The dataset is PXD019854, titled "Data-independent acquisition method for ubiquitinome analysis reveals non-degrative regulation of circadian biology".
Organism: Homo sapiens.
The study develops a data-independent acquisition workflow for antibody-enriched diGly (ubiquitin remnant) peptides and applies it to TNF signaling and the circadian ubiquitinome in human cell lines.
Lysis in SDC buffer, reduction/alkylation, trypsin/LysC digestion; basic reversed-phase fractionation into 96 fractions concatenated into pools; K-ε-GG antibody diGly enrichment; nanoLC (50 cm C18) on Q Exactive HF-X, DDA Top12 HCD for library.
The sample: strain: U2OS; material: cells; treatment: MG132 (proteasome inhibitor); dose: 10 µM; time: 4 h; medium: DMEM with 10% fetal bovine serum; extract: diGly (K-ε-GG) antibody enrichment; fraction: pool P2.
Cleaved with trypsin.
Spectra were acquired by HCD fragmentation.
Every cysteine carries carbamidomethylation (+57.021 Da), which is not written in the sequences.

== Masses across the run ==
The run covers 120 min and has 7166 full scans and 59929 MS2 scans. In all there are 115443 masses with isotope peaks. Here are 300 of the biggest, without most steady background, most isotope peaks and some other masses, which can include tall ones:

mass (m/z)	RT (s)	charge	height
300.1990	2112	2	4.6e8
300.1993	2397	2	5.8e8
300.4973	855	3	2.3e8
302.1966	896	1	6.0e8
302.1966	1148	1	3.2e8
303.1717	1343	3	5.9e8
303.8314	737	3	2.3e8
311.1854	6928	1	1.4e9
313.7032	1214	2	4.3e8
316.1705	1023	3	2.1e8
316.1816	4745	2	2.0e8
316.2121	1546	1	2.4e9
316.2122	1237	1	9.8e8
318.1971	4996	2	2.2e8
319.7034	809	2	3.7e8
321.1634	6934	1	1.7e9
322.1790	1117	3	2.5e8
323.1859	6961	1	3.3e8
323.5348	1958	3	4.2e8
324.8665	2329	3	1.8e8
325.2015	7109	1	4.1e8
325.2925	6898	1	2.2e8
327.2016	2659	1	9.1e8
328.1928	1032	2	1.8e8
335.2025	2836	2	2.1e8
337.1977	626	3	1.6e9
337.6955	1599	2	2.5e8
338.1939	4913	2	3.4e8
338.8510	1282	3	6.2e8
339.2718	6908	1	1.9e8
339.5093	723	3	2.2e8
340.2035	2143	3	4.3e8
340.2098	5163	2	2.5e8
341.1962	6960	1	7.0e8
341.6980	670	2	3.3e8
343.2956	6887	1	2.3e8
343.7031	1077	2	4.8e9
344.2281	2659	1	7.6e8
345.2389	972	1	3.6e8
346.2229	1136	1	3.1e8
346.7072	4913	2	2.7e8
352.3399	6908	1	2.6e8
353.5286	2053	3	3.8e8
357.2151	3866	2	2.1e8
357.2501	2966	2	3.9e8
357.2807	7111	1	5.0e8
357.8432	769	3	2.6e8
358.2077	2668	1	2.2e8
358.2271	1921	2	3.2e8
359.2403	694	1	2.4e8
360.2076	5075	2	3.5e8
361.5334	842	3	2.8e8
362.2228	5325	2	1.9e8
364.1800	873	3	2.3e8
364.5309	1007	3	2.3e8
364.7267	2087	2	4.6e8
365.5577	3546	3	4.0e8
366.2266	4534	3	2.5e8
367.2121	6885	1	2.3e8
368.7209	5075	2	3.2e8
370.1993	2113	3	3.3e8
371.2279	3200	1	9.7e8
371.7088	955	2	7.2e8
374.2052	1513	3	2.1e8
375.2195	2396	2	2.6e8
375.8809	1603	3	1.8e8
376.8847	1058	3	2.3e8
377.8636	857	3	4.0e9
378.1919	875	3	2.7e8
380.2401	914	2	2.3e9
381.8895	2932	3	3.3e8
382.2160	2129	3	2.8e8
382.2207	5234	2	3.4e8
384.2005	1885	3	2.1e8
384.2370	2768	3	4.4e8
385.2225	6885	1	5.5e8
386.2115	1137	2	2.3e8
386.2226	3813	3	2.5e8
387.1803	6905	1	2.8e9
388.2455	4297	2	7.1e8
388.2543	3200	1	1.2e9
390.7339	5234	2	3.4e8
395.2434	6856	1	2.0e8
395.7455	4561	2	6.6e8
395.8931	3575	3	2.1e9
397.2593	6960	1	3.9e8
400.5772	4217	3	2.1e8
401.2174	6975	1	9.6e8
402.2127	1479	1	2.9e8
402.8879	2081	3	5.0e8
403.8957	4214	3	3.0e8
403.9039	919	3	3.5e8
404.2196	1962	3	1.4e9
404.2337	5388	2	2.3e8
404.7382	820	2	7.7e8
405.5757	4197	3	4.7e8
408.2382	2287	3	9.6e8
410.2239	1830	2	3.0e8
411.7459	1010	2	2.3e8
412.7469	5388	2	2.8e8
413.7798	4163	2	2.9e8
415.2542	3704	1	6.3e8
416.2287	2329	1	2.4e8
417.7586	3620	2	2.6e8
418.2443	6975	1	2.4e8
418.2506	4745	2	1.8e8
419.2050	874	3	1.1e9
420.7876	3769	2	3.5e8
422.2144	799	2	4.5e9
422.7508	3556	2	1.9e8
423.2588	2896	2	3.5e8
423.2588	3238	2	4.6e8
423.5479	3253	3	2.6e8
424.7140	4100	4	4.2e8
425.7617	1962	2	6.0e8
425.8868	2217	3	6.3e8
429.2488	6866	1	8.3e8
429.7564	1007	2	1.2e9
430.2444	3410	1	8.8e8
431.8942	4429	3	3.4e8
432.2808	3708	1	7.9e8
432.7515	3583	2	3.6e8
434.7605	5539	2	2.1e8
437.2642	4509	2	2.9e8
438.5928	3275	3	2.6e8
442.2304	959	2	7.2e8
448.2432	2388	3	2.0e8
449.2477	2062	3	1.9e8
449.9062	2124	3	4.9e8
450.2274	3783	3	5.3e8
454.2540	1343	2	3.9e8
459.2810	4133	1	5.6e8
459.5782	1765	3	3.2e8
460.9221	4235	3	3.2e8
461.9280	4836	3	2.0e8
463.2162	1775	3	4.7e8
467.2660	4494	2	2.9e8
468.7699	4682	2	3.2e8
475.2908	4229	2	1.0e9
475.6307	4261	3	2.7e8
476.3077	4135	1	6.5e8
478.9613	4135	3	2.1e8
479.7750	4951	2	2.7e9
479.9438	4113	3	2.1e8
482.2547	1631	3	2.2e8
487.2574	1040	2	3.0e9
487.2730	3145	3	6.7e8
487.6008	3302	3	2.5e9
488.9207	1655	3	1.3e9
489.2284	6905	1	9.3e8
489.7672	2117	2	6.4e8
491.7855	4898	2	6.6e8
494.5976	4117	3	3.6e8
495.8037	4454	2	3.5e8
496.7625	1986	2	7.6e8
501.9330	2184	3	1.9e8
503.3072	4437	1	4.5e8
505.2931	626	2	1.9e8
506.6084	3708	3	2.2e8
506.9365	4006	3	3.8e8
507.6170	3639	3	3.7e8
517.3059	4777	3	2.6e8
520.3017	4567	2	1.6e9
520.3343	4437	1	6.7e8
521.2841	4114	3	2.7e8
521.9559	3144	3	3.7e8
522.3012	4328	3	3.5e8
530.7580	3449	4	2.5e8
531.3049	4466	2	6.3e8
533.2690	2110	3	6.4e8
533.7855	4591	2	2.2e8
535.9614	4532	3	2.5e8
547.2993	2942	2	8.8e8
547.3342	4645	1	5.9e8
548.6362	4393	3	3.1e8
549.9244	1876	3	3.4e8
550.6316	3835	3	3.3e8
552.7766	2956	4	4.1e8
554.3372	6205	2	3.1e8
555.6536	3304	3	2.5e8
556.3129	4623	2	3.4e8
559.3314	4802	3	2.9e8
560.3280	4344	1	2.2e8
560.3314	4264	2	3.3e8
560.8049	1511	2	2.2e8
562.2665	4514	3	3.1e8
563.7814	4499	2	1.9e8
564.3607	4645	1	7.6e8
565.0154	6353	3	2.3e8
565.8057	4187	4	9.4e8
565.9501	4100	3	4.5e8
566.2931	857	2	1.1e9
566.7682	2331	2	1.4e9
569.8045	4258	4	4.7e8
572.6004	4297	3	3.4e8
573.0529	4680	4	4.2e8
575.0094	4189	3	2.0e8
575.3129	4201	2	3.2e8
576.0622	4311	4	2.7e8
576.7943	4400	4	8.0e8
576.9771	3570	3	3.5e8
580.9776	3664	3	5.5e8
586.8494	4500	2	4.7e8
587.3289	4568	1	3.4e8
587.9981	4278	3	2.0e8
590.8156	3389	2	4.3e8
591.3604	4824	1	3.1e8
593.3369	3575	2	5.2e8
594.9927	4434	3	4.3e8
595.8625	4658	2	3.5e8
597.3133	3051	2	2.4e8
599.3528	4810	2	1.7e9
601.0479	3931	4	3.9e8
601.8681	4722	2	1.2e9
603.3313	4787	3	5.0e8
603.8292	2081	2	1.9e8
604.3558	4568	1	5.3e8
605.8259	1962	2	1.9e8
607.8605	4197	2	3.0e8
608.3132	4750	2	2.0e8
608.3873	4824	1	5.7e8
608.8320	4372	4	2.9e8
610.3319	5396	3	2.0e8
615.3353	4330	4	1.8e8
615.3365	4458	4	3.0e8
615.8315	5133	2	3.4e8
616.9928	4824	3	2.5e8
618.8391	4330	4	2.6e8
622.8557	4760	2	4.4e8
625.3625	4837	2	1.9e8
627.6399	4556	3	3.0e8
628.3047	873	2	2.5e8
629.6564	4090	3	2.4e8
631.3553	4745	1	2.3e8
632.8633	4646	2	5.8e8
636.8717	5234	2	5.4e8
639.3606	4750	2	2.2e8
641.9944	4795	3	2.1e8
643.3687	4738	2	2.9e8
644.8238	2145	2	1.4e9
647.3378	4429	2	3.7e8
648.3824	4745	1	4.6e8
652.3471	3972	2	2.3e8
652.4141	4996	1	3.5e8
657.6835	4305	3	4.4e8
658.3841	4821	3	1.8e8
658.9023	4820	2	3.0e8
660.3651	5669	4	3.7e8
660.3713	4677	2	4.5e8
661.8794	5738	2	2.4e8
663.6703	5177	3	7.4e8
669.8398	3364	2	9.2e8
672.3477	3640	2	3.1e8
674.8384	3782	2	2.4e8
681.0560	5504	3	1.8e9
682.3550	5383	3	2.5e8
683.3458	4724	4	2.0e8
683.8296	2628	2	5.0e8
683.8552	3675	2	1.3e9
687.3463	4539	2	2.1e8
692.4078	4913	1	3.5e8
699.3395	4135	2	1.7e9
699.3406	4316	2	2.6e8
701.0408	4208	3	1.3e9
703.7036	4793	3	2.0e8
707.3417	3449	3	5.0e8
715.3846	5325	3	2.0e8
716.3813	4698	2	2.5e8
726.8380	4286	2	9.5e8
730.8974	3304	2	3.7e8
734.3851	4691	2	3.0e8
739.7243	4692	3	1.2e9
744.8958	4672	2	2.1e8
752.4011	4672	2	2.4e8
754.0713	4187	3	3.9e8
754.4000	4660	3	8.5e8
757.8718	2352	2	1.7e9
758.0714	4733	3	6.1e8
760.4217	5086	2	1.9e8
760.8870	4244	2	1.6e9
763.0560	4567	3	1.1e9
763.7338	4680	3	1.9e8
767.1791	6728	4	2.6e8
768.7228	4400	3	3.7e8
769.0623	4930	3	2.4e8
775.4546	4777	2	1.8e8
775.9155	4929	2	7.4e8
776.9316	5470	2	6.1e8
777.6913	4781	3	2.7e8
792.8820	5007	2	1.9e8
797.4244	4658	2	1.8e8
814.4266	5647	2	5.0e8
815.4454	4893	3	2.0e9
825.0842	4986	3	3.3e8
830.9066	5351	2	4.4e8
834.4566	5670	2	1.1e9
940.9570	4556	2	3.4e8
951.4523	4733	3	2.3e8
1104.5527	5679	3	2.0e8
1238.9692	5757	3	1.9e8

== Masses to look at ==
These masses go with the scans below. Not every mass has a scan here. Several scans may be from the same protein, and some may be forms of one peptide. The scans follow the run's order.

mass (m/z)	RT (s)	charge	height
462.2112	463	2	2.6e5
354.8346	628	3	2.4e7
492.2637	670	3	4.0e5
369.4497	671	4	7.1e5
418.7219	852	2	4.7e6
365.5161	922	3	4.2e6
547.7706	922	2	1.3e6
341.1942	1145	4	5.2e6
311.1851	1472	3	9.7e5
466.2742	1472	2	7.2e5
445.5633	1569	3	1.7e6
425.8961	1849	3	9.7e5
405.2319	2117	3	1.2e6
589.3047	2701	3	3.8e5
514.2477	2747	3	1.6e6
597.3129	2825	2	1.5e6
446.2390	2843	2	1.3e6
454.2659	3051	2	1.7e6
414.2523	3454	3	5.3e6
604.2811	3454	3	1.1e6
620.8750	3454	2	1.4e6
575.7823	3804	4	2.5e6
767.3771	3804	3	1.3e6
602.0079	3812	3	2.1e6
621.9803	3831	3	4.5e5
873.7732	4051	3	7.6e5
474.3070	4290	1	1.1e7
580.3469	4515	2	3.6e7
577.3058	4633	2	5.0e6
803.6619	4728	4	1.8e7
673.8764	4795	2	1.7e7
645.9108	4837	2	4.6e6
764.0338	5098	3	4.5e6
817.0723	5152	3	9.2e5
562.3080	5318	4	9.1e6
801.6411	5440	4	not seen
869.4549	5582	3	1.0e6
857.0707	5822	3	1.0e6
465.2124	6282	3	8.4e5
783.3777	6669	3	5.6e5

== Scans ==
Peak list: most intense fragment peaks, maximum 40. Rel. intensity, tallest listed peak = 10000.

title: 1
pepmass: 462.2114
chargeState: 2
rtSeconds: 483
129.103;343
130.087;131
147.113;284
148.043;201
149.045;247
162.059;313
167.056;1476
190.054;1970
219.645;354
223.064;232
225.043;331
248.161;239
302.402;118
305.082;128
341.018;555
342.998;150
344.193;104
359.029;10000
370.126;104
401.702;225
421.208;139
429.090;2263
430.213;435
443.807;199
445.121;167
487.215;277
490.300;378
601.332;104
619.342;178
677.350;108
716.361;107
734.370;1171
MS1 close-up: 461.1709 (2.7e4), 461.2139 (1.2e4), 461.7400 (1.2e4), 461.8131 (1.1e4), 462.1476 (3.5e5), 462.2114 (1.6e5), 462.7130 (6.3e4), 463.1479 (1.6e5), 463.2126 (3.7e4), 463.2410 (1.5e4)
Fragment ions: none made
Peptide call: not identified

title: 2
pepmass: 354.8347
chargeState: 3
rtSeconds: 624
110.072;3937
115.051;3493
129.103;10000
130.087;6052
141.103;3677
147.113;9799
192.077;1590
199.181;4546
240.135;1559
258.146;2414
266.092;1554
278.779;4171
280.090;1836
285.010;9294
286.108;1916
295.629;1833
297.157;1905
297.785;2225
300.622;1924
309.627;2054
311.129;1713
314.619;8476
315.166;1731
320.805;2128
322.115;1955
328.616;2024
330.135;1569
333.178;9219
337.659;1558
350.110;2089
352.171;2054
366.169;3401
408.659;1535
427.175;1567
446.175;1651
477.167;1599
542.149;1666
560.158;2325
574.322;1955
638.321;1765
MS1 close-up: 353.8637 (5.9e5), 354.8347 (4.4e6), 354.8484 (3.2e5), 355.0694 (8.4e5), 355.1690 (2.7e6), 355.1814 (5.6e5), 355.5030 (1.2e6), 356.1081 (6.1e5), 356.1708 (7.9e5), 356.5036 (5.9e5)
Fragment ions: none made
Peptide call: no peptide assigned

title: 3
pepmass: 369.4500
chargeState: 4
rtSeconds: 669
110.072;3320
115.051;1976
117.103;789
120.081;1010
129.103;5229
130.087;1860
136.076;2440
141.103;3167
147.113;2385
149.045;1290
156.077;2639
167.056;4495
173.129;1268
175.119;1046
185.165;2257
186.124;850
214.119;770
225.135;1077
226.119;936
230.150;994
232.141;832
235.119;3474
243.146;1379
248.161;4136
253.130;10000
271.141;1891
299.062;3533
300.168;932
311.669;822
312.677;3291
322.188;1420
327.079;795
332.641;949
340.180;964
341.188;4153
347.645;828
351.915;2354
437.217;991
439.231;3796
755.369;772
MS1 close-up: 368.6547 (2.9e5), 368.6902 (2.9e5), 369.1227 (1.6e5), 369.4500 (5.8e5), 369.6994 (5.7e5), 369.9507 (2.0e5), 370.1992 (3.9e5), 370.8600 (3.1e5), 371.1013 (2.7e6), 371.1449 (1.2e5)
Fragment ions: 129.103 is y1-H2O | 248.161 is y2 | 110.072 is imm(H) | 147.113 is y1 | 185.165 is a2 | 130.087 is y1-NH3 | 230.150 is y2-H2O | 755.369 is y7
Peptide call: IVQK[+114.0429]HPHTGDTK, 90%
Source protein: Death-associated protein 1 (DAP, P51397)

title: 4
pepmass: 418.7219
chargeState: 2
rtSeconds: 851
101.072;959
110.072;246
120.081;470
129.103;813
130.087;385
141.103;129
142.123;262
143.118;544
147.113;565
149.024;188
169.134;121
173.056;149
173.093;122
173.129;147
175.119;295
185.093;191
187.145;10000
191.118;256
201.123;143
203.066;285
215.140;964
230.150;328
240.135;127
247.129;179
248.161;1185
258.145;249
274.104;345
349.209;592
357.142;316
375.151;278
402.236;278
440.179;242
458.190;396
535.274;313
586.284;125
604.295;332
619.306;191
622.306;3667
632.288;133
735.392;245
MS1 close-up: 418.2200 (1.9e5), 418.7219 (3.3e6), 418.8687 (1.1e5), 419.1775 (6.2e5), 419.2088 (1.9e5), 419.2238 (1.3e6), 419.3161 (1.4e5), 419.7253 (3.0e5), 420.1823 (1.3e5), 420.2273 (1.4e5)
Fragment ions: 187.145 is a2 | 622.306 is y6 | 248.161 is y2 | 215.140 is b2 | 129.103 is y1-H2O | 349.209 is y3 | 147.113 is y1 | 130.087 is y1-NH3 | 274.104 is internal SDA | 604.295 is y6-H2O | 230.150 is y2-H2O | 535.274 is y5 | 203.066 is internal SD | 375.151 is internal SDAT | 402.236 is y4-H2O | 735.392 is y7 | 173.129 is internal LS-CO | 201.123 is internal LS | 173.093 is internal AT
Peptide call: TLSDATTK, 95%
Source protein: CYFIP-related Rac1 interactor B (CYRIB, Q9NUQ9)

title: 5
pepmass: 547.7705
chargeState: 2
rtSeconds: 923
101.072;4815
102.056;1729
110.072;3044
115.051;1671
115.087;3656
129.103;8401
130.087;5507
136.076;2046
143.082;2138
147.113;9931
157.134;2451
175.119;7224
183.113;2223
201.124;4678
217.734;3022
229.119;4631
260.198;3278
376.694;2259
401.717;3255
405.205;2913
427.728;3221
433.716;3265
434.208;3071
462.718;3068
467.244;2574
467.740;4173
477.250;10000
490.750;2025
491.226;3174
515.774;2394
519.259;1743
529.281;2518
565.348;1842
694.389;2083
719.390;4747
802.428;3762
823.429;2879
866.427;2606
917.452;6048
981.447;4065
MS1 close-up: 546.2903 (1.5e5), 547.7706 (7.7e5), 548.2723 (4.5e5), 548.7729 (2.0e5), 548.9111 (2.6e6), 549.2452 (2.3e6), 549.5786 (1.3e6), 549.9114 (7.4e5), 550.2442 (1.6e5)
Fragment ions: 477.250 is y4 | 147.113 is y1 | 129.103 is y1-H2O | 917.452 is y7-CH4SO | 130.087 is y1-NH3 | 719.390 is y5 | 201.124 is a2 | 229.119 is b2 | 981.447 is y7 | 802.428 is y6-CH4SO | 260.198 is y2 | 433.716 is y6++ | 401.717 is y6-CH4SO++ | 491.226 is y7++ | 866.427 is y6 | 515.774 is precursor-CH4SO++
Peptide call: IDM[+15.9949]K[+114.0429]GCIK, 99%
Source protein: CYFIP-related Rac1 interactor B (CYRIB, Q9NUQ9) (or a close relative)

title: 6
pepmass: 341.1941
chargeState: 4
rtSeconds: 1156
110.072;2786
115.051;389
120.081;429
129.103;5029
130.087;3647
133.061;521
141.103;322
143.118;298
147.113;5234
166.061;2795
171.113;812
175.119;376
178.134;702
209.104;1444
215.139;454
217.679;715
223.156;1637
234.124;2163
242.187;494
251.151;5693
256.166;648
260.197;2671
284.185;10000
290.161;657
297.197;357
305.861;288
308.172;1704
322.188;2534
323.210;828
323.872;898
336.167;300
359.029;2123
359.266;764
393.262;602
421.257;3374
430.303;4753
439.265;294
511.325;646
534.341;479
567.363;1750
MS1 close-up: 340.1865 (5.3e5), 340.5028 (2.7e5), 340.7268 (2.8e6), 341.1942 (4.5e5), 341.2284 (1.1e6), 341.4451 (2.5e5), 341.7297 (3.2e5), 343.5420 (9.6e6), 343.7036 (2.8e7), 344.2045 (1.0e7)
Fragment ions: 147.113 is y1 | 129.103 is y1-H2O | 130.087 is y1-NH3 | 110.072 is imm(H) | 256.166 is y5++ | 511.325 is y5 | 215.139 is a2
Peptide call: LETK[+114.0429]AGHPPAVK, 15%; alternatively KM[+15.9949]ANSLRGEVLK, 15%
More than one sequence is compatible with the scan.
Source protein: Death-associated protein 1 (DAP, P51397), if the peptide is right

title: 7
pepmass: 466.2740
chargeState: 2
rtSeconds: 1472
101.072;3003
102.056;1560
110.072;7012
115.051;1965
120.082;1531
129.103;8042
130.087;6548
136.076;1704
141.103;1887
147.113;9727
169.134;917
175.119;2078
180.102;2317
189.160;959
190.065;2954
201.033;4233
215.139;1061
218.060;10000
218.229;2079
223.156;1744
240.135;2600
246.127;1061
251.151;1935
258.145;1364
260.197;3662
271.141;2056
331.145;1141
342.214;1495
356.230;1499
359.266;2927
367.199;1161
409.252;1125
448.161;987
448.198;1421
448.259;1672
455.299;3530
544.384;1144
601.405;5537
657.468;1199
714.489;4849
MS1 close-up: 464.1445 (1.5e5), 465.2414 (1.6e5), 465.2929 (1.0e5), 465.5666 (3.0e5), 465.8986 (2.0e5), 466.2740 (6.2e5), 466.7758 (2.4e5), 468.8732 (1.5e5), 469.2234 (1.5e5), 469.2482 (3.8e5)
Fragment ions: 218.060 is b2 | 147.113 is y1 | 129.103 is y1-H2O | 130.087 is y1-NH3 | 601.405 is y4 | 714.489 is y5 | 260.197 is y2 | 455.299 is internal IK[+114.0429]V | 190.065 is a2 | 359.266 is y3 | 356.230 is internal IK[+114.0429] | 342.214 is internal K[+114.0429]V | 331.145 is b3
Peptide call: GCIK[+114.0429]VLK, 99%
Source protein: CYFIP-related Rac1 interactor B (CYRIB, Q9NUQ9) (or a close relative)

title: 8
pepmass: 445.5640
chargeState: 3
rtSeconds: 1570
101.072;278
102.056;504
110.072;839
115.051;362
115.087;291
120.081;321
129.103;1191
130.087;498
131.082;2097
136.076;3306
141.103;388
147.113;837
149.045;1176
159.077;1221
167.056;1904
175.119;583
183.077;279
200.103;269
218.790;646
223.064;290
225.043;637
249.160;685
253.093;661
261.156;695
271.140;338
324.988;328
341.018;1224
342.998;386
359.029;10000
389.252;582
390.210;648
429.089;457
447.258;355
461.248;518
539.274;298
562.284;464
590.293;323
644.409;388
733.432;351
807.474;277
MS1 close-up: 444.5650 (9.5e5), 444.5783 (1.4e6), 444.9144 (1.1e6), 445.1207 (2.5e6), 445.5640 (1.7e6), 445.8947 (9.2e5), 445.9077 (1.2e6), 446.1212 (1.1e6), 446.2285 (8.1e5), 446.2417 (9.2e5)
Fragment ions: 131.082 is y2++ | 159.077 is b2 | 129.103 is y1-H2O | 147.113 is y1 | 261.156 is y2 | 130.087 is y1-NH3 | 562.284 is y5 | 447.258 is y4 | 539.274 is y8++
Peptide call: SAVCK[+114.0429]LDSVNK, 90%
Source protein: Structural maintenance of chromosomes flexible hinge domain-containing protein 1 (SMCHD1, A6NHR9)

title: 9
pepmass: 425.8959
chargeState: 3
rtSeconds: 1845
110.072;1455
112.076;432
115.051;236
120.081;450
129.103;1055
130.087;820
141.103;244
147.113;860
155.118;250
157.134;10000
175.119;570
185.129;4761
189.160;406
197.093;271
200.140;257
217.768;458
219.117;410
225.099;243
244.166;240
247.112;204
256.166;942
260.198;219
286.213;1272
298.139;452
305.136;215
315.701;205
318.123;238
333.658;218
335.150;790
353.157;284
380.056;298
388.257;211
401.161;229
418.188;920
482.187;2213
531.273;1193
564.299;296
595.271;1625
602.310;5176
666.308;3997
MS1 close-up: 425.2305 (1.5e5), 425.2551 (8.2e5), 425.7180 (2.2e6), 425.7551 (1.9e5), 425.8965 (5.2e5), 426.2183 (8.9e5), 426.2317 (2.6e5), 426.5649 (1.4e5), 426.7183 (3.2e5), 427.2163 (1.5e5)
Fragment ions: 129.103 is y1-H2O | 147.113 is y1 | 130.087 is y1-NH3 | 219.117 is a2 | 260.198 is y2 | 388.257 is y3 | 315.701 is y4++ | 247.112 is b2
Peptide call: M[+15.9949]VNIDGK[+114.0429]QIK, 75%
Source protein: Ras-related protein Rab-2B (RAB2B, Q8WUD1), if the peptide is right

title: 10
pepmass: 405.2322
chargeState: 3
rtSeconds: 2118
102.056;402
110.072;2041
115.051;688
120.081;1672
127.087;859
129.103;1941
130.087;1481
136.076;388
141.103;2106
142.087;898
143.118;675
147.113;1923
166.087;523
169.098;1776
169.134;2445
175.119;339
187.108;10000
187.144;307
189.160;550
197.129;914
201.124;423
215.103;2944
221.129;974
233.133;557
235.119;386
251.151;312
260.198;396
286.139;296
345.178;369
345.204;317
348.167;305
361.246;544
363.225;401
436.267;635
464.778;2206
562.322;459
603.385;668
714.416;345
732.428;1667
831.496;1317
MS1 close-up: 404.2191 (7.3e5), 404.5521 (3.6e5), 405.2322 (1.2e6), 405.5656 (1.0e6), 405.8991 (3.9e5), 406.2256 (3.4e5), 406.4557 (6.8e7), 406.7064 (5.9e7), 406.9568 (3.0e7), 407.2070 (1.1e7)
Fragment ions: 187.108 is a2 | 215.103 is b2 | 169.134 is internal PV-CO | 464.778 is y7++ | 141.103 is internal AP-CO | 129.103 is y1-H2O | 147.113 is y1 | 169.098 is internal AP | 732.428 is y5 | 130.087 is y1-NH3 | 831.496 is y6 | 197.129 is internal PV | 603.385 is y4 | 361.246 is y3 | 102.056 is imm(E) | 260.198 is y2 | 714.416 is y5-H2O | 286.139 is b3
Peptide call: DVAPVEK[+114.0429]TIK, 99%
Source protein: Structural maintenance of chromosomes flexible hinge domain-containing protein 1 (SMCHD1, A6NHR9)

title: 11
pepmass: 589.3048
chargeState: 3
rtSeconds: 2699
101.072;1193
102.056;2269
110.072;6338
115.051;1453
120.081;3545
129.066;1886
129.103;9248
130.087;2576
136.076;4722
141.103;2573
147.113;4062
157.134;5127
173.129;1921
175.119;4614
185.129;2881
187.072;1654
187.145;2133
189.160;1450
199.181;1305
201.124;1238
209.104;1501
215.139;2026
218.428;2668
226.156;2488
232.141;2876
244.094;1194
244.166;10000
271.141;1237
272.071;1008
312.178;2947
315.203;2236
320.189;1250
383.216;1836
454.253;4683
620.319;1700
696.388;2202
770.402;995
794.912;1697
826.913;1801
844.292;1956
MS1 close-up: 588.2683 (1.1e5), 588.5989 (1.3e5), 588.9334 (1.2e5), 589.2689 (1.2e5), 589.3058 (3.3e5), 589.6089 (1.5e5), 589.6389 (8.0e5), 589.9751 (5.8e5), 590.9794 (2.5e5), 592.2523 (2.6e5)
Fragment ions: none made
Peptide call: no peptide assigned

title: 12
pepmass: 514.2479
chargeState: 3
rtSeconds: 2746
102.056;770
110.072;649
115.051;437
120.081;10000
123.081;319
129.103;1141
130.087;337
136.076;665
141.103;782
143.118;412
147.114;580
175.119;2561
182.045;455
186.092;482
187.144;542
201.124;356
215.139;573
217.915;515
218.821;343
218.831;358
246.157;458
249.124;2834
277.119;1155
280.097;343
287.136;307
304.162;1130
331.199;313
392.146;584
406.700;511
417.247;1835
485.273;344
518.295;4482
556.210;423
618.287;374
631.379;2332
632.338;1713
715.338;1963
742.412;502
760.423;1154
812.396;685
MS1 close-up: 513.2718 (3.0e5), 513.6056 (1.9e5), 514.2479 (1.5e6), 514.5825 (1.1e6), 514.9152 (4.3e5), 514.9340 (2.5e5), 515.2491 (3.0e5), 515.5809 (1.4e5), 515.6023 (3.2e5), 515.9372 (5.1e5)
Fragment ions: 120.081 is imm(F) | 518.295 is y4 | 249.124 is a2 | 175.119 is y1 | 631.379 is y5 | 417.247 is y3 | 277.119 is b2 | 760.423 is y6 | 304.162 is y2 | 102.056 is imm(E) | 392.146 is b3 | 215.139 is internal LT | 187.144 is internal LT-CO | 742.412 is y6-H2O | 485.273 is internal K[+114.0429]EL | 287.136 is y2-NH3
Peptide call: FEDM[+15.9949]K[+114.0429]ELTLER, 99%
Source protein: Zinc finger protein 844 (ZNF844, Q08AG5)

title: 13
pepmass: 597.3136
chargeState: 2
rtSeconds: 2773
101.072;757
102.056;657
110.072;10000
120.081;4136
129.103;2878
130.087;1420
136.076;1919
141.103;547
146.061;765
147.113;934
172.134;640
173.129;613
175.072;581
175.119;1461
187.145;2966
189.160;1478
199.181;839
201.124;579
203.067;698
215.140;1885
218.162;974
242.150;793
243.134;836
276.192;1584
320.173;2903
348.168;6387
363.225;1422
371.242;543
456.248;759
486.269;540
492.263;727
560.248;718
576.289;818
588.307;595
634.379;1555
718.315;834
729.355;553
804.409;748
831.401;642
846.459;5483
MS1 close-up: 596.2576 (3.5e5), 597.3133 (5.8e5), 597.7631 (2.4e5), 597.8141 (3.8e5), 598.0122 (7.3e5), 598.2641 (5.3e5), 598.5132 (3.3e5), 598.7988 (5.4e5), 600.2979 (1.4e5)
Fragment ions: none made
Peptide call: no confident match

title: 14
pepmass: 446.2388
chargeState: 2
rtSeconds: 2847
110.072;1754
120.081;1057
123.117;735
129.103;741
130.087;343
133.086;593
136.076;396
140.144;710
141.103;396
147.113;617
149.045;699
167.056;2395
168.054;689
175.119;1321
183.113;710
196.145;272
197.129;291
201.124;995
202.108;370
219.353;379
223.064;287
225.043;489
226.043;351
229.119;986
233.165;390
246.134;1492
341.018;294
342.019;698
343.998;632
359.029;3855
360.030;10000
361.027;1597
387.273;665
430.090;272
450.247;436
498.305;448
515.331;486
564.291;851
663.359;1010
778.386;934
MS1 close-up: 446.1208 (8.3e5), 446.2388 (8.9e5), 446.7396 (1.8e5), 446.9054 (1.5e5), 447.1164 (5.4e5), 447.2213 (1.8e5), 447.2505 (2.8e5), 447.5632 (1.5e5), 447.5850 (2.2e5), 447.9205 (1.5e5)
Fragment ions: 175.119 is y1 | 120.081 is imm(F) | 663.359 is y5 | 201.124 is a2 | 229.119 is b2 | 778.386 is y6 | 564.291 is y4 | 450.247 is y3
Peptide call: LDVNFQR, 98%
Source protein: StAR-related lipid transfer protein 13 (STARD13, Q9Y3M8)

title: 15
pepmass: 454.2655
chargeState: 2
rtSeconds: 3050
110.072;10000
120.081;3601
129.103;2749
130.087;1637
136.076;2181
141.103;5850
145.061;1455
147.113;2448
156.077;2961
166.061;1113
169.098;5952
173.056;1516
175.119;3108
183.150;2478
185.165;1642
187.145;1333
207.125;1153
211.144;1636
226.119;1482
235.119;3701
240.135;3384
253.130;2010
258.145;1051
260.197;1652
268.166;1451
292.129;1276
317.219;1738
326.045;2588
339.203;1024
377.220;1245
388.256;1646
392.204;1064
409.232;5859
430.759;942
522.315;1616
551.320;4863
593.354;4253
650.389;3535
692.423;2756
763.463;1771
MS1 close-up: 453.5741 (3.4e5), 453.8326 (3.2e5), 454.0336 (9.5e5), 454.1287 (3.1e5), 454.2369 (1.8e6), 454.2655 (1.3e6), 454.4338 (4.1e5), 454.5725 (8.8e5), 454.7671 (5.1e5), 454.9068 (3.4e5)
Fragment ions: 551.320 is y5 | 650.389 is y6 | 240.135 is b3-H2O | 129.103 is y1-H2O | 147.113 is y1 | 136.076 is imm(Y) | 317.219 is y3 | 260.197 is y2 | 388.256 is y4 | 130.087 is y1-NH3 | 145.061 is b2 | 292.129 is internal YAG | 258.145 is b3 | 339.203 is b4-H2O
Peptide call: GSLVYAGIK, 99%
Source protein: GATOR2 complex protein MIOS (MIOS, Q9NXC5)

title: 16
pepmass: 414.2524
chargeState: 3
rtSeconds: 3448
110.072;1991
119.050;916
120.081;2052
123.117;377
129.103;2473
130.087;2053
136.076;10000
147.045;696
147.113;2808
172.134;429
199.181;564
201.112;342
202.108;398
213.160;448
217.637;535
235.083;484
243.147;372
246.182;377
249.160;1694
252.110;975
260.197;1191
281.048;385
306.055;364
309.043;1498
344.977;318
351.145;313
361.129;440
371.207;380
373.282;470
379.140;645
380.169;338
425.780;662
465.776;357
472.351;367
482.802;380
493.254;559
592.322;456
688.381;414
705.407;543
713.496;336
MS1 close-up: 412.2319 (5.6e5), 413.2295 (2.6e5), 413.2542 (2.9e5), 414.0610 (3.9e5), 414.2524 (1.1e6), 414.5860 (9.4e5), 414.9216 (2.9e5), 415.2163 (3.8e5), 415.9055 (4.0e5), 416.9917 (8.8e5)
Fragment ions: 136.076 is imm(Y) | 147.113 is y1 | 129.103 is y1-H2O | 130.087 is y1-NH3 | 110.072 is imm(H) | 249.160 is a2 | 260.197 is y2 | 252.110 is internal NH | 425.780 is y7++ | 493.254 is internal LNHQ | 373.282 is y3 | 213.160 is internal LV | 482.802 is y8++ | 472.351 is y4 | 380.169 is internal NHQ | 713.496 is y6
Peptide call: YLNHQLVIIK, 99%
Source protein: Centrosomal protein of 152 kDa (CEP152, O94986)

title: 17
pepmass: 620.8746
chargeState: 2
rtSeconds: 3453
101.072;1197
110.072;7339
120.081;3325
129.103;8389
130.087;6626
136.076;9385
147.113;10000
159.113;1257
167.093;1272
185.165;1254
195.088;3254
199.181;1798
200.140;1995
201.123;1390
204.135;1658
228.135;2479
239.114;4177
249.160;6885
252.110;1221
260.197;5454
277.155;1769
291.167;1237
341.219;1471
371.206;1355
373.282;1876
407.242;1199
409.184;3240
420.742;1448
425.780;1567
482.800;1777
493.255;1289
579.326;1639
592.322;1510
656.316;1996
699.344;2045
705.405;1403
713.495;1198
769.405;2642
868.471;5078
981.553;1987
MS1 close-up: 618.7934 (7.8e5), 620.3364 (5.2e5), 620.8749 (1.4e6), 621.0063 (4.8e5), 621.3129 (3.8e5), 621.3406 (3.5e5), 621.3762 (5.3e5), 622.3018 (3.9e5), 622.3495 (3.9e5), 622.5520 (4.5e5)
The same neutral mass as scan 16, at another charge and at about the same time. The peaks in common include scan 16's y1, y2, y3, y6, y7++ and y8++.
Fragment ions: 147.113 is y1 | 136.076 is imm(Y) | 129.103 is y1-H2O | 110.072 is imm(H) | 249.160 is a2 | 130.087 is y1-NH3 | 260.197 is y2 | 868.471 is b7 | 769.405 is b6 | 228.135 is internal LN | 656.316 is b5 | 200.140 is internal LN-CO | 981.553 is b8 | 373.282 is y3 | 482.800 is y8++ | 277.155 is b2 | 425.780 is y7++ | 341.219 is internal QLV | 493.255 is internal LNHQ | 252.110 is internal NH | 713.495 is y6 | 101.072 is imm(Q)
Peptide call: YLNHQLVIIK, 99%
Source protein: Centrosomal protein of 152 kDa (CEP152, O94986)

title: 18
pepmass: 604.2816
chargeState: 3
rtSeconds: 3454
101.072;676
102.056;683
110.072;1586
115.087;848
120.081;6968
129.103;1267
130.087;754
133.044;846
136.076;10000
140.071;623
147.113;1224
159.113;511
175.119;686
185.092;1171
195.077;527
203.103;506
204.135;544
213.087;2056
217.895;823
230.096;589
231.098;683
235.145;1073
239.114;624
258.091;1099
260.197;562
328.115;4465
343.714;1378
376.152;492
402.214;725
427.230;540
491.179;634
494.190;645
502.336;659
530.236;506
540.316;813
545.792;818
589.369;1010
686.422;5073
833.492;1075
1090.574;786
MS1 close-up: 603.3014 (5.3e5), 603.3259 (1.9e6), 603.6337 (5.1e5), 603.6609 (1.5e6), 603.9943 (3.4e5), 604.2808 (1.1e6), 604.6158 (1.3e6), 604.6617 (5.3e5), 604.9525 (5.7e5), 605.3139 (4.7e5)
Fragment ions: 136.076 is imm(Y) | 120.081 is imm(F) | 686.422 is y5 | 328.115 is internal PDD | 213.087 is b2-H2O | 343.714 is y5++ | 129.103 is y1-H2O | 147.113 is y1 | 185.092 is internal PS | 258.091 is internal PC | 833.492 is y6 | 589.369 is y4 | 133.044 is imm(C(cam)) | 545.792 is y8++ | 540.316 is internal PSK[+114.0429]L | 1090.574 is y8 | 130.087 is y1-NH3 | 102.056 is a1 | 231.098 is b2 | 502.336 is y3 | 491.179 is internal YPDD | 230.096 is internal PC-CO | 260.197 is y2 | 427.230 is internal PSK[+114.0429] | 203.103 is a2 | 376.152 is b3-H2O
Peptide call: ETYPDDPCFPSK[+114.0429]LK, 99%
Source protein: Structural maintenance of chromosomes flexible hinge domain-containing protein 1 (SMCHD1, A6NHR9)

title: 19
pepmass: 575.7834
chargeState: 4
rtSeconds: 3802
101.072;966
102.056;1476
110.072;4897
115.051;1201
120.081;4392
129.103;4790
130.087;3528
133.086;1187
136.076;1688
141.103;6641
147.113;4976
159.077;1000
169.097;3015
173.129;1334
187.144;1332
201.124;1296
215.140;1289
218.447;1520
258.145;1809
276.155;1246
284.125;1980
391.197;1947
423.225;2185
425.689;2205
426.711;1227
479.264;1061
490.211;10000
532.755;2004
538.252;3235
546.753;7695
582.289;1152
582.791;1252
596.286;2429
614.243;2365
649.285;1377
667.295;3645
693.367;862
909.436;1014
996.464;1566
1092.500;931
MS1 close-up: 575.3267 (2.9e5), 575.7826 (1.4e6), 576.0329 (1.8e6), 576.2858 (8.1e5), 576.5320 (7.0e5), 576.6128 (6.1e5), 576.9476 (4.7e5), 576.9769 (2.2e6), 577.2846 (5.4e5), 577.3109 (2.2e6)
Fragment ions: 490.211 is b9++ | 546.753 is b10++ | 141.103 is a2 | 147.113 is y1 | 110.072 is imm(H) | 129.103 is y1-H2O | 120.081 is imm(F) | 667.295 is y5 | 130.087 is y1-NH3 | 538.252 is y4 | 169.097 is b2 | 596.286 is b11++ | 614.243 is b6 | 425.689 is b8++ | 423.225 is y3 | 284.125 is b3 | 258.145 is y2-H2O | 996.464 is y7 | 102.056 is imm(E) | 649.285 is y5-H2O | 173.129 is internal LS-CO | 201.124 is internal LS | 276.155 is y2 | 479.264 is internal VHEL | 909.436 is y6 | 101.072 is imm(Q) | 1092.500 is b10
Peptide call: PADSQDVHELVLSK[+114.0429]EDFEK, 99%
Source protein: Structural maintenance of chromosomes flexible hinge domain-containing protein 1 (SMCHD1, A6NHR9)

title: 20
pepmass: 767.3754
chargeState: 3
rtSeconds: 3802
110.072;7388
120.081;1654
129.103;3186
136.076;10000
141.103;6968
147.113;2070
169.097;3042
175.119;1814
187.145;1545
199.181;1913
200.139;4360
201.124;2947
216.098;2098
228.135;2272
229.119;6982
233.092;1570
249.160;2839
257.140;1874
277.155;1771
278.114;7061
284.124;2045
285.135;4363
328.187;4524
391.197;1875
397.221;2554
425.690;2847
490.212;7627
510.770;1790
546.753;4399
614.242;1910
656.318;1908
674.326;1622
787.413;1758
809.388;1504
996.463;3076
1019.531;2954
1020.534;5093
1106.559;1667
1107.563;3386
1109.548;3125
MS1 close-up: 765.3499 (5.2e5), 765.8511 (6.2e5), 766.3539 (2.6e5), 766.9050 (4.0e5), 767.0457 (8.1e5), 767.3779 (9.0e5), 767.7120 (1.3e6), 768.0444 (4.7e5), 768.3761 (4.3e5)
The same neutral mass as scan 19, in a different charge state and at about the same time. The peaks in common include scan 19's b2, b3, b6, b8++, b9++, b10++, y1 and y7.
Fragment ions: 490.212 is b9++ | 110.072 is imm(H) | 141.103 is a2 | 546.753 is b10++ | 129.103 is y1-H2O | 1109.548 is y8 | 996.463 is y7 | 169.097 is b2 | 425.690 is b8++ | 147.113 is y1 | 284.124 is b3 | 614.242 is b6 | 120.081 is imm(F)
Peptide call: PADSQDVHELVLSK[+114.0429]EDFEK, 95%
Source protein: Structural maintenance of chromosomes flexible hinge domain-containing protein 1 (SMCHD1, A6NHR9)

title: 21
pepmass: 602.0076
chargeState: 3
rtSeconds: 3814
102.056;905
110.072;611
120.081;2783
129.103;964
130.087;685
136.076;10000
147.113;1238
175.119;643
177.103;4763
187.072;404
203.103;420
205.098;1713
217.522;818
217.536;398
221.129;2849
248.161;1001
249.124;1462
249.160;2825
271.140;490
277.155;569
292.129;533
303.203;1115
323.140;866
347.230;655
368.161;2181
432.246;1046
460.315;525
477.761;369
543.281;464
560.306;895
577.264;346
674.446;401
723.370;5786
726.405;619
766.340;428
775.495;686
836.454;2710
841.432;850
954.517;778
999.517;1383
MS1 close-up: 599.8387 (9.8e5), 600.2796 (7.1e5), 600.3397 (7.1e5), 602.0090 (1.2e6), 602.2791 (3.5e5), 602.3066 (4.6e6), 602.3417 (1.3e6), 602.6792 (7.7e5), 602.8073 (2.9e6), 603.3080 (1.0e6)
Fragment ions: 147.113 is y1 | 248.161 is y2 | 129.103 is y1-H2O | 102.056 is imm(E) | 775.495 is y7 | 130.087 is y1-NH3 | 347.230 is y3 | 460.315 is y4 | 674.446 is y6
Peptide call: VK[+114.0429]LSAGETETTLLVTK, 90%
Source protein: GATOR2 complex protein MIOS (MIOS, Q9NXC5)

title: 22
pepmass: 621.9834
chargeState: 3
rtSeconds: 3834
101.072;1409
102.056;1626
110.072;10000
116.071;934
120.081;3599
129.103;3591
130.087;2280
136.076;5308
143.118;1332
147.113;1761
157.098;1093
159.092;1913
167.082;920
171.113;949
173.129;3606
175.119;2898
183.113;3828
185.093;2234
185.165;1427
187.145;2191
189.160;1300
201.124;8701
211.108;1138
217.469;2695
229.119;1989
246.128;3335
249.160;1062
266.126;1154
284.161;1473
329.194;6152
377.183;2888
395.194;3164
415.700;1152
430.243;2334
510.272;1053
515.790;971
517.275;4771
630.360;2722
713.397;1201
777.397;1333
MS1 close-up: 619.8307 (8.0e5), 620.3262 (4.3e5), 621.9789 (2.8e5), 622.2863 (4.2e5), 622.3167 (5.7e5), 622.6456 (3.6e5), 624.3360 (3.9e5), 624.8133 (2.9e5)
Fragment ions: 201.124 is a2 | 329.194 is y3 | 517.275 is y5 | 175.119 is y1 | 630.360 is y6 | 430.243 is y4 | 229.119 is b2 | 159.092 is imm(W) | 102.056 is a1 | 777.397 is y7 | 713.397 is y7-CH4SO | 211.108 is b2-H2O | 510.272 is y8++
Peptide call: EVTTVWEK[+114.0429]M[+15.9949]LSTPGR, 99%
Source protein: TBC1 domain family member 1 (TBC1D1, Q86TI0)

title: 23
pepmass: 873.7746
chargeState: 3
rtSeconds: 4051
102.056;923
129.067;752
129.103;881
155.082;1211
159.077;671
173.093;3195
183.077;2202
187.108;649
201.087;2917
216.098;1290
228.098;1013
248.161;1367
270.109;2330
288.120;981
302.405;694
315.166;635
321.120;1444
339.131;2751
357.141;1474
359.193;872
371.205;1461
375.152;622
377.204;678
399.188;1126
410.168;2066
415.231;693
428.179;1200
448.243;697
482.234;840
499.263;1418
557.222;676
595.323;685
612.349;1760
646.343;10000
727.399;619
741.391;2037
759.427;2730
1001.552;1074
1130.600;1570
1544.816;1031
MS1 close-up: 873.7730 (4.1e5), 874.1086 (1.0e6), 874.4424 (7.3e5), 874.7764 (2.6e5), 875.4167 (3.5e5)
Fragment ions: 646.343 is y6 | 173.093 is a2 | 201.087 is b2 | 759.427 is y7 | 270.109 is b3-H2O | 183.077 is b2-H2O | 1130.600 is y10 | 357.141 is b4-H2O | 248.161 is y2 | 216.098 is internal SQ | 428.179 is b5-H2O | 399.188 is internal PTAE | 1001.552 is y9 | 1544.816 is y13 | 288.120 is b3 | 102.056 is a1 | 129.103 is y1-H2O | 359.193 is y3-H2O | 448.243 is y4 | 415.231 is internal TAK[+114.0429] | 377.204 is y3 | 557.222 is b6-H2O | 159.077 is internal AS | 187.108 is internal SV | 315.166 is internal VSQ | 375.152 is b4
Peptide call: EASSAESVSQVTAK[+114.0429]EELLPTAETK, 90%
Source protein: Nuclear receptor-interacting protein 1 (NRIP1, P48552)

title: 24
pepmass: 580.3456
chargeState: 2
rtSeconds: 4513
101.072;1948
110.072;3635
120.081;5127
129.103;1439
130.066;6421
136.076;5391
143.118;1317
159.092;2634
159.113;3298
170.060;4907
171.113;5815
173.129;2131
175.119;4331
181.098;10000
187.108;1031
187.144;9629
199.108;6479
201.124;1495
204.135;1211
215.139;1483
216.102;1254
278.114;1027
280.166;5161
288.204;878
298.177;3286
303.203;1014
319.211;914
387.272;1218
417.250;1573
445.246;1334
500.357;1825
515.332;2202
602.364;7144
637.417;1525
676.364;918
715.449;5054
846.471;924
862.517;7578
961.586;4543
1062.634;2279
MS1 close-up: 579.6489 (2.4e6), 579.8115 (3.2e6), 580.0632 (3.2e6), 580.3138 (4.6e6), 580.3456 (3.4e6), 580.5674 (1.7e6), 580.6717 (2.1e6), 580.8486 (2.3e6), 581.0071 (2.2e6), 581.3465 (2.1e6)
Fragment ions: 181.098 is b2-H2O | 862.517 is y8 | 602.364 is y6 | 199.108 is b2 | 171.113 is a2 | 280.166 is b3-H2O | 120.081 is imm(F) | 715.449 is y7 | 961.586 is y9 | 175.119 is y1 | 298.177 is b3 | 1062.634 is y10 | 515.332 is y5 | 173.129 is internal TV-CO | 417.250 is a4 | 201.124 is internal TV | 445.246 is b4
Peptide call: PTVFISGVIAR, 99%
Source protein: Death-associated protein 1 (DAP, P51397)

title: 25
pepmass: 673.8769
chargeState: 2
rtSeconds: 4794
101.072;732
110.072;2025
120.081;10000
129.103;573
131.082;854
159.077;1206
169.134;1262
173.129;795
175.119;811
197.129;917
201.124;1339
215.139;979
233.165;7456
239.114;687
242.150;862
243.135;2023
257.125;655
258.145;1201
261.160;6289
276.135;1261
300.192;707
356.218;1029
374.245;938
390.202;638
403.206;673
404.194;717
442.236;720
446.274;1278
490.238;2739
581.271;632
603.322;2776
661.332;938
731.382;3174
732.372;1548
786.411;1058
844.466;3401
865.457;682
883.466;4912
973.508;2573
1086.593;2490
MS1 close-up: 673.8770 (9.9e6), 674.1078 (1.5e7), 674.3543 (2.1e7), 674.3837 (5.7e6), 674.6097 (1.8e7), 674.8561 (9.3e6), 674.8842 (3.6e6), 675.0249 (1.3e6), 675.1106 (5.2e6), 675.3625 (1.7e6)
Fragment ions: 120.081 is imm(F) | 233.165 is a2 | 261.160 is b2 | 844.466 is y7 | 731.382 is y6 | 603.322 is y5 | 490.238 is y4 | 973.508 is y8 | 1086.593 is y9 | 243.135 is internal LE | 201.124 is internal IS | 356.218 is internal LLE | 215.139 is internal LE-CO | 374.245 is b3 | 242.150 is internal LQ | 175.119 is y1 | 173.129 is internal IS-CO | 101.072 is imm(Q) | 403.206 is y3
Peptide call: FLLELQISNNR, 99%
Source protein: Ribonuclease inhibitor (RNH1, P13489)

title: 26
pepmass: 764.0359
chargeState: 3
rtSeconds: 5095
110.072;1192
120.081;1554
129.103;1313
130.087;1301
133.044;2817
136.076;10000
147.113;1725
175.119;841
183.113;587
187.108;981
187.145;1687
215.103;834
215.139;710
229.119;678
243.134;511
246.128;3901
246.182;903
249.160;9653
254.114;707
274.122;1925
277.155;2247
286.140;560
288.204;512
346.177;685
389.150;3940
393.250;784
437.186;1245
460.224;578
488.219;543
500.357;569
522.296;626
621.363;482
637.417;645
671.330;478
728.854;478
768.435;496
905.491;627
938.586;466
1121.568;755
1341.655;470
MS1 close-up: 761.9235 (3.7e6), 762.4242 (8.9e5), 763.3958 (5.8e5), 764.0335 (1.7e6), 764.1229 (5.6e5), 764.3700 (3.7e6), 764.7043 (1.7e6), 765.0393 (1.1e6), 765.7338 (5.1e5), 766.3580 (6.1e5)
Fragment ions: 136.076 is imm(Y) | 249.160 is a2 | 389.150 is internal CLD | 246.128 is internal IC-CO | 133.044 is imm(C(cam)) | 277.155 is b2 | 274.122 is internal IC | 147.113 is y1 | 120.081 is imm(F) | 129.103 is y1-H2O | 130.087 is y1-NH3 | 437.186 is b3 | 110.072 is imm(H) | 187.108 is internal DV-CO | 246.182 is y2 | 215.103 is internal DV | 393.250 is y3 | 1121.568 is y9 | 229.119 is internal LD | 905.491 is y7 | 522.296 is y4 | 286.140 is internal DVA | 488.219 is internal CLDV | 768.435 is y6 | 621.363 is y5 | 671.330 is y11++ | 1341.655 is y11
Peptide call: YICLDVANGYSEHFVEFVK, 99%
Source protein: GMP reductase 2 (GMPR2, Q9P2T1)

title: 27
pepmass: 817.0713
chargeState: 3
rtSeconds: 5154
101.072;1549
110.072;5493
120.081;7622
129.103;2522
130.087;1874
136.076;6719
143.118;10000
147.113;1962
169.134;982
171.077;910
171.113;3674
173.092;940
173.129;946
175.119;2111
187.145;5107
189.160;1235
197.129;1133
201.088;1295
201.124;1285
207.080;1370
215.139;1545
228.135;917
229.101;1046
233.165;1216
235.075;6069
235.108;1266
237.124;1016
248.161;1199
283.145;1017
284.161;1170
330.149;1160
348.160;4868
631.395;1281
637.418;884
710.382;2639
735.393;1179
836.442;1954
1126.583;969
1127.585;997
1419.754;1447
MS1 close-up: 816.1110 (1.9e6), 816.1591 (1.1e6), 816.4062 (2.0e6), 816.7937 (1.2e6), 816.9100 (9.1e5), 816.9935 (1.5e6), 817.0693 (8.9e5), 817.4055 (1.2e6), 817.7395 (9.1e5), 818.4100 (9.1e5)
Compared with scan 4, the neutral mass is about 1612.76 Da heavier. Shared peaks include scan 4's y1, y2 and y7.
Fragment ions: 120.081 is imm(F) | 136.076 is imm(Y) | 235.075 is b2 | 187.145 is internal TL-CO | 348.160 is b3 | 710.382 is y12++ | 129.103 is y1-H2O | 147.113 is y1 | 836.442 is y8 | 130.087 is y1-NH3 | 215.139 is internal TL | 1419.754 is y12 | 207.080 is a2 | 201.088 is internal AE | 201.124 is internal SL | 235.108 is internal YA | 248.161 is y2 | 735.393 is y7 | 284.161 is b3-CH4SO | 330.149 is b3-H2O | 197.129 is internal TL-H2O | 229.101 is internal PM | 173.129 is internal SL-CO | 173.092 is internal AT | 171.077 is b2-CH4SO
Peptide call: M[+15.9949]SLFYAEATPMLK[+114.0429]TLSDATTK, 90%
Source protein: CYFIP-related Rac1 interactor B (CYRIB, Q9NUQ9)

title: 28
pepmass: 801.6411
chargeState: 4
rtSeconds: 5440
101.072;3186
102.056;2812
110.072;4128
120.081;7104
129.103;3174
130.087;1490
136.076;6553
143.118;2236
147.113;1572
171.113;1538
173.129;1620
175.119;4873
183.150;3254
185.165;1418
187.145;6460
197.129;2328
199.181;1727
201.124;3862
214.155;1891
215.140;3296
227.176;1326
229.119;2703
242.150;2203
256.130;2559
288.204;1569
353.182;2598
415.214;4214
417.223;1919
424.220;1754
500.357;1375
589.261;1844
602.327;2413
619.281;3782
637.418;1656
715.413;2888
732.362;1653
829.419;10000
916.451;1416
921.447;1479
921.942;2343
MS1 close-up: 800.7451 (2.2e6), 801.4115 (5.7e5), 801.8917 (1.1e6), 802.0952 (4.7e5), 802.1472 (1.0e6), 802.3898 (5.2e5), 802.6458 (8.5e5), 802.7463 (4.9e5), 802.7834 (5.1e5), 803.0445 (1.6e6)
Fragment ions: 829.419 is y7 | 136.076 is imm(Y) | 175.119 is y1 | 415.214 is y7++ | 110.072 is imm(H) | 201.124 is internal LS | 619.281 is y5 | 101.072 is a1 | 102.056 is imm(E) | 229.119 is internal EV | 353.182 is b3-NH3 | 921.942 is b15-H2O++ isotope | 242.150 is b2 | 417.223 is y3 | 214.155 is a2 | 424.220 is b4-NH3 | 199.181 is internal LI-CO | 732.362 is y6 | 173.129 is internal LS-CO | 921.447 is b15-H2O++ | 916.451 is y8 | 227.176 is internal LI
Peptide call: QLQAYEVEYHVLQEELIDSSPLSDNQR, 90%
Source protein: TBC1 domain family member 1 (TBC1D1, Q86TI0)

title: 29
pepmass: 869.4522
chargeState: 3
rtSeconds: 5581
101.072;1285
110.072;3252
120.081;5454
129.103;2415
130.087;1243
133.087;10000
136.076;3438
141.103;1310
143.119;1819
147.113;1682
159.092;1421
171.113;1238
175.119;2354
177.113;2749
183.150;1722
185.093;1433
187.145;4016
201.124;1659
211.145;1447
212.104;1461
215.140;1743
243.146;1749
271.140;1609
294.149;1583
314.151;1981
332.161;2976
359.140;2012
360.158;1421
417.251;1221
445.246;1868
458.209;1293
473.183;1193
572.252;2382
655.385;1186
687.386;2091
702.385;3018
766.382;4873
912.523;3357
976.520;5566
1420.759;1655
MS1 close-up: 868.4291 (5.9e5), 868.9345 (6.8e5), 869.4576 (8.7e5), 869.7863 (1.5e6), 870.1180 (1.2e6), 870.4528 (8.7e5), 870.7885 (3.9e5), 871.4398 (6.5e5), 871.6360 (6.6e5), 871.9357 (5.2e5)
Fragment ions: 976.520 is y8 | 120.081 is imm(F) | 766.382 is y6 | 912.523 is y8-CH4SO | 702.385 is y6-CH4SO | 332.161 is internal PSF | 129.103 is y1-H2O | 572.252 is b5 | 359.140 is b3 | 314.151 is internal PSF-H2O | 445.246 is internal PSFL | 147.113 is y1 | 1420.759 is y12 | 294.149 is y2 | 212.104 is b2 | 360.158 is internal PFD | 458.209 is internal PM[+15.9949]NV | 130.087 is y1-NH3 | 473.183 is b4 | 655.385 is internal PSFLPL
Peptide call: NPM[+15.9949]NVSSVVK[+114.0429]PSFLPLPFDIM[+15.9949]K, 90%
Source protein: Zinc finger protein 844 (ZNF844, Q08AG5)

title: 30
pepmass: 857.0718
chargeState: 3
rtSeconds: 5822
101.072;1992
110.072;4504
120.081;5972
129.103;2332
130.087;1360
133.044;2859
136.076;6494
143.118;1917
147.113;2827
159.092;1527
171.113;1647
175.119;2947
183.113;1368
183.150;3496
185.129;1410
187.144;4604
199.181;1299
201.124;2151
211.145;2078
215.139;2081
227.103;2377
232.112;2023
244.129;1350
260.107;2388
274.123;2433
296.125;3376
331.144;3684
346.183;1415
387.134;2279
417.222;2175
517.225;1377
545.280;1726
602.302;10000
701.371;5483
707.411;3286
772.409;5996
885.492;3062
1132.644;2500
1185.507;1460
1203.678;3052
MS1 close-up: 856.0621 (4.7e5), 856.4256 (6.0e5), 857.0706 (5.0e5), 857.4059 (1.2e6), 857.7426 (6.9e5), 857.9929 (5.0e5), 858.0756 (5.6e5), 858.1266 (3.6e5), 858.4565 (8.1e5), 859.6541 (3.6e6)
Fragment ions: 602.302 is y6 | 136.076 is imm(Y) | 772.409 is y8 | 701.371 is y7 | 331.144 is b3 | 885.492 is y9 | 175.119 is y1 | 133.044 is a1 | 274.123 is internal CL | 260.107 is b2 | 227.103 is internal PE | 387.134 is internal PEC | 417.222 is y4 | 232.112 is a2 | 101.072 is imm(Q) | 143.118 is internal VA-CO | 545.280 is y5 | 171.113 is internal VA | 159.092 is imm(W) | 1185.507 is b9 | 346.183 is y3 | 185.129 is internal LA | 517.225 is b4
Peptide call: CVAWYLNYDPECLLAVGQANGR, 99%
Source protein: GATOR2 complex protein MIOS (MIOS, Q9NXC5)

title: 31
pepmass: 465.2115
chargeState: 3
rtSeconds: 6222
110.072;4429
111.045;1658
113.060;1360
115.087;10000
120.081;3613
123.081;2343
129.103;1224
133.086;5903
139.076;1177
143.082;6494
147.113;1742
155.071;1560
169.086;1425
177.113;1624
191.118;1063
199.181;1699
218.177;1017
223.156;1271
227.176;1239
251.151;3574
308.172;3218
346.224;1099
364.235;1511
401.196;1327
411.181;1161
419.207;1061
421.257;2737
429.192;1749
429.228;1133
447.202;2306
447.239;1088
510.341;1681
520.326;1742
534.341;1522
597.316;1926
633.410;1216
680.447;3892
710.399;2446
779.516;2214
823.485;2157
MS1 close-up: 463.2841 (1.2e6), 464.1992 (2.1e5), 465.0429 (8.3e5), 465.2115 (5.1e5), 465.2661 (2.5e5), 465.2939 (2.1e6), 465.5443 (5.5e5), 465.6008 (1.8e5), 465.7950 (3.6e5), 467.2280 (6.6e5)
Fragment ions: none made
Peptide call: unidentified

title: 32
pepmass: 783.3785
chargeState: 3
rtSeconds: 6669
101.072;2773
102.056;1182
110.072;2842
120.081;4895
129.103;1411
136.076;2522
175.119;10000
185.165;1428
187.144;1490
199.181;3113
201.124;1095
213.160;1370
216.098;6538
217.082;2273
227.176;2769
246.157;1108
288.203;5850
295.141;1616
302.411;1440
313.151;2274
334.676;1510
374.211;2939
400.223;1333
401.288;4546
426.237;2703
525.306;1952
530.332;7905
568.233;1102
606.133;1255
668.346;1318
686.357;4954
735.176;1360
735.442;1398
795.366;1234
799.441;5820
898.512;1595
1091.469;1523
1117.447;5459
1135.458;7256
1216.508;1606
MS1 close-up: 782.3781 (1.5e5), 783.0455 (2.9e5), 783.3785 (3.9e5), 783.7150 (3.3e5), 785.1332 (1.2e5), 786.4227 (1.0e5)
Fragment ions: none made
Peptide call: no confident match

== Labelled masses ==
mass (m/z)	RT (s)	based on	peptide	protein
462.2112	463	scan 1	unlabelled	-
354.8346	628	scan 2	unlabelled	-
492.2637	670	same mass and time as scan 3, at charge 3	IVQK[+114.0429]HPHTGDTK	DAP
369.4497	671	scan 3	IVQK[+114.0429]HPHTGDTK	DAP
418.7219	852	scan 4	TLSDATTK	CYRIB
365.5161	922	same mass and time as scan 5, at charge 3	IDM[+15.9949]K[+114.0429]GCIK	CYRIB (or a close relative)
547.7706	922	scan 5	IDM[+15.9949]K[+114.0429]GCIK	CYRIB (or a close relative)
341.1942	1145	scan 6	LETK[+114.0429]AGHPPAVK (only a guess)	DAP, if the peptide is right
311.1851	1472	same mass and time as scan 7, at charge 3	GCIK[+114.0429]VLK	CYRIB (or a close relative)
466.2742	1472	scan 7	GCIK[+114.0429]VLK	CYRIB (or a close relative)
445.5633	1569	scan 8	SAVCK[+114.0429]LDSVNK	SMCHD1
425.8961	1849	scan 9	M[+15.9949]VNIDGK[+114.0429]QIK (uncertain)	RAB2B, if the peptide is right
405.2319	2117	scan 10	DVAPVEK[+114.0429]TIK	SMCHD1
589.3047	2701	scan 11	unlabelled	-
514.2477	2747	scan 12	FEDM[+15.9949]K[+114.0429]ELTLER	ZNF844
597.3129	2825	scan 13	unlabelled	-
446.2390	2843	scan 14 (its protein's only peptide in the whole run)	LDVNFQR	STARD13 (rests on one peptide)
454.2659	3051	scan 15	GSLVYAGIK	MIOS
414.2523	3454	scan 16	YLNHQLVIIK	CEP152
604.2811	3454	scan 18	ETYPDDPCFPSK[+114.0429]LK	SMCHD1
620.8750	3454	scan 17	YLNHQLVIIK	CEP152
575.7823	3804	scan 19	PADSQDVHELVLSK[+114.0429]EDFEK	SMCHD1
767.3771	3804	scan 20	PADSQDVHELVLSK[+114.0429]EDFEK	SMCHD1
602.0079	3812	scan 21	VK[+114.0429]LSAGETETTLLVTK	MIOS
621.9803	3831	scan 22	EVTTVWEK[+114.0429]M[+15.9949]LSTPGR	TBC1D1
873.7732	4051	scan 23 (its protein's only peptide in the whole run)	EASSAESVSQVTAK[+114.0429]EELLPTAETK	NRIP1 (rests on one peptide)
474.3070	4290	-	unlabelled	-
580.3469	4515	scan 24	PTVFISGVIAR	DAP
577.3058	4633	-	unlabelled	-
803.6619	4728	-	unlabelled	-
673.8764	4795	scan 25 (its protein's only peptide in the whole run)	FLLELQISNNR	RNH1 (rests on one peptide)
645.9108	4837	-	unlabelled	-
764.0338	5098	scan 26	YICLDVANGYSEHFVEFVK	GMPR2
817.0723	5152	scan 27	M[+15.9949]SLFYAEATPMLK[+114.0429]TLSDATTK	CYRIB
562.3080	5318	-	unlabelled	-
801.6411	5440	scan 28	QLQAYEVEYHVLQEELIDSSPLSDNQR	TBC1D1
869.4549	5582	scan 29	NPM[+15.9949]NVSSVVK[+114.0429]PSFLPLPFDIM[+15.9949]K	ZNF844
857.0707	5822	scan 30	CVAWYLNYDPECLLAVGQANGR	MIOS
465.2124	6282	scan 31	unlabelled	-
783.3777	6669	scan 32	unlabelled	-

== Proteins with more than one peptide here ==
- Scans 3 and 24: 2 peptides of Death-associated protein 1 (DAP, P51397). These scans cover residues 26-37 and 55-65 of its 102 residues. Scan 6 may belong here too.
- Scans 4, 5, 7 and 27: 4 peptides of CYFIP-related Rac1 interactor B (CYRIB, Q9NUQ9). These scans cover residues 187-207 and 279-289 of its 324 residues. 2 of the peptides could also come from a close relative.
- Scans 8, 10, 18, 19 and 20: 4 peptides of Structural maintenance of chromosomes flexible hinge domain-containing protein 1 (SMCHD1, A6NHR9). These scans cover residues 256-274, 437-450, 1020-1029 and 1914-1924 of its 2005 residues.
- Scans 12 and 29: 2 peptides of Zinc finger protein 844 (ZNF844, Q08AG5). These scans cover residues 379-389 and 418-439 of its 666 residues.
- Scans 15, 21 and 30: 3 peptides of GATOR2 complex protein MIOS (MIOS, Q9NXC5). These scans cover residues 65-86, 161-176 and 449-457 of its 875 residues.
- Scans 22 and 28: 2 peptides of TBC1 domain family member 1 (TBC1D1, Q86TI0). These scans cover residues 769-783 and 1053-1079 of its 1168 residues.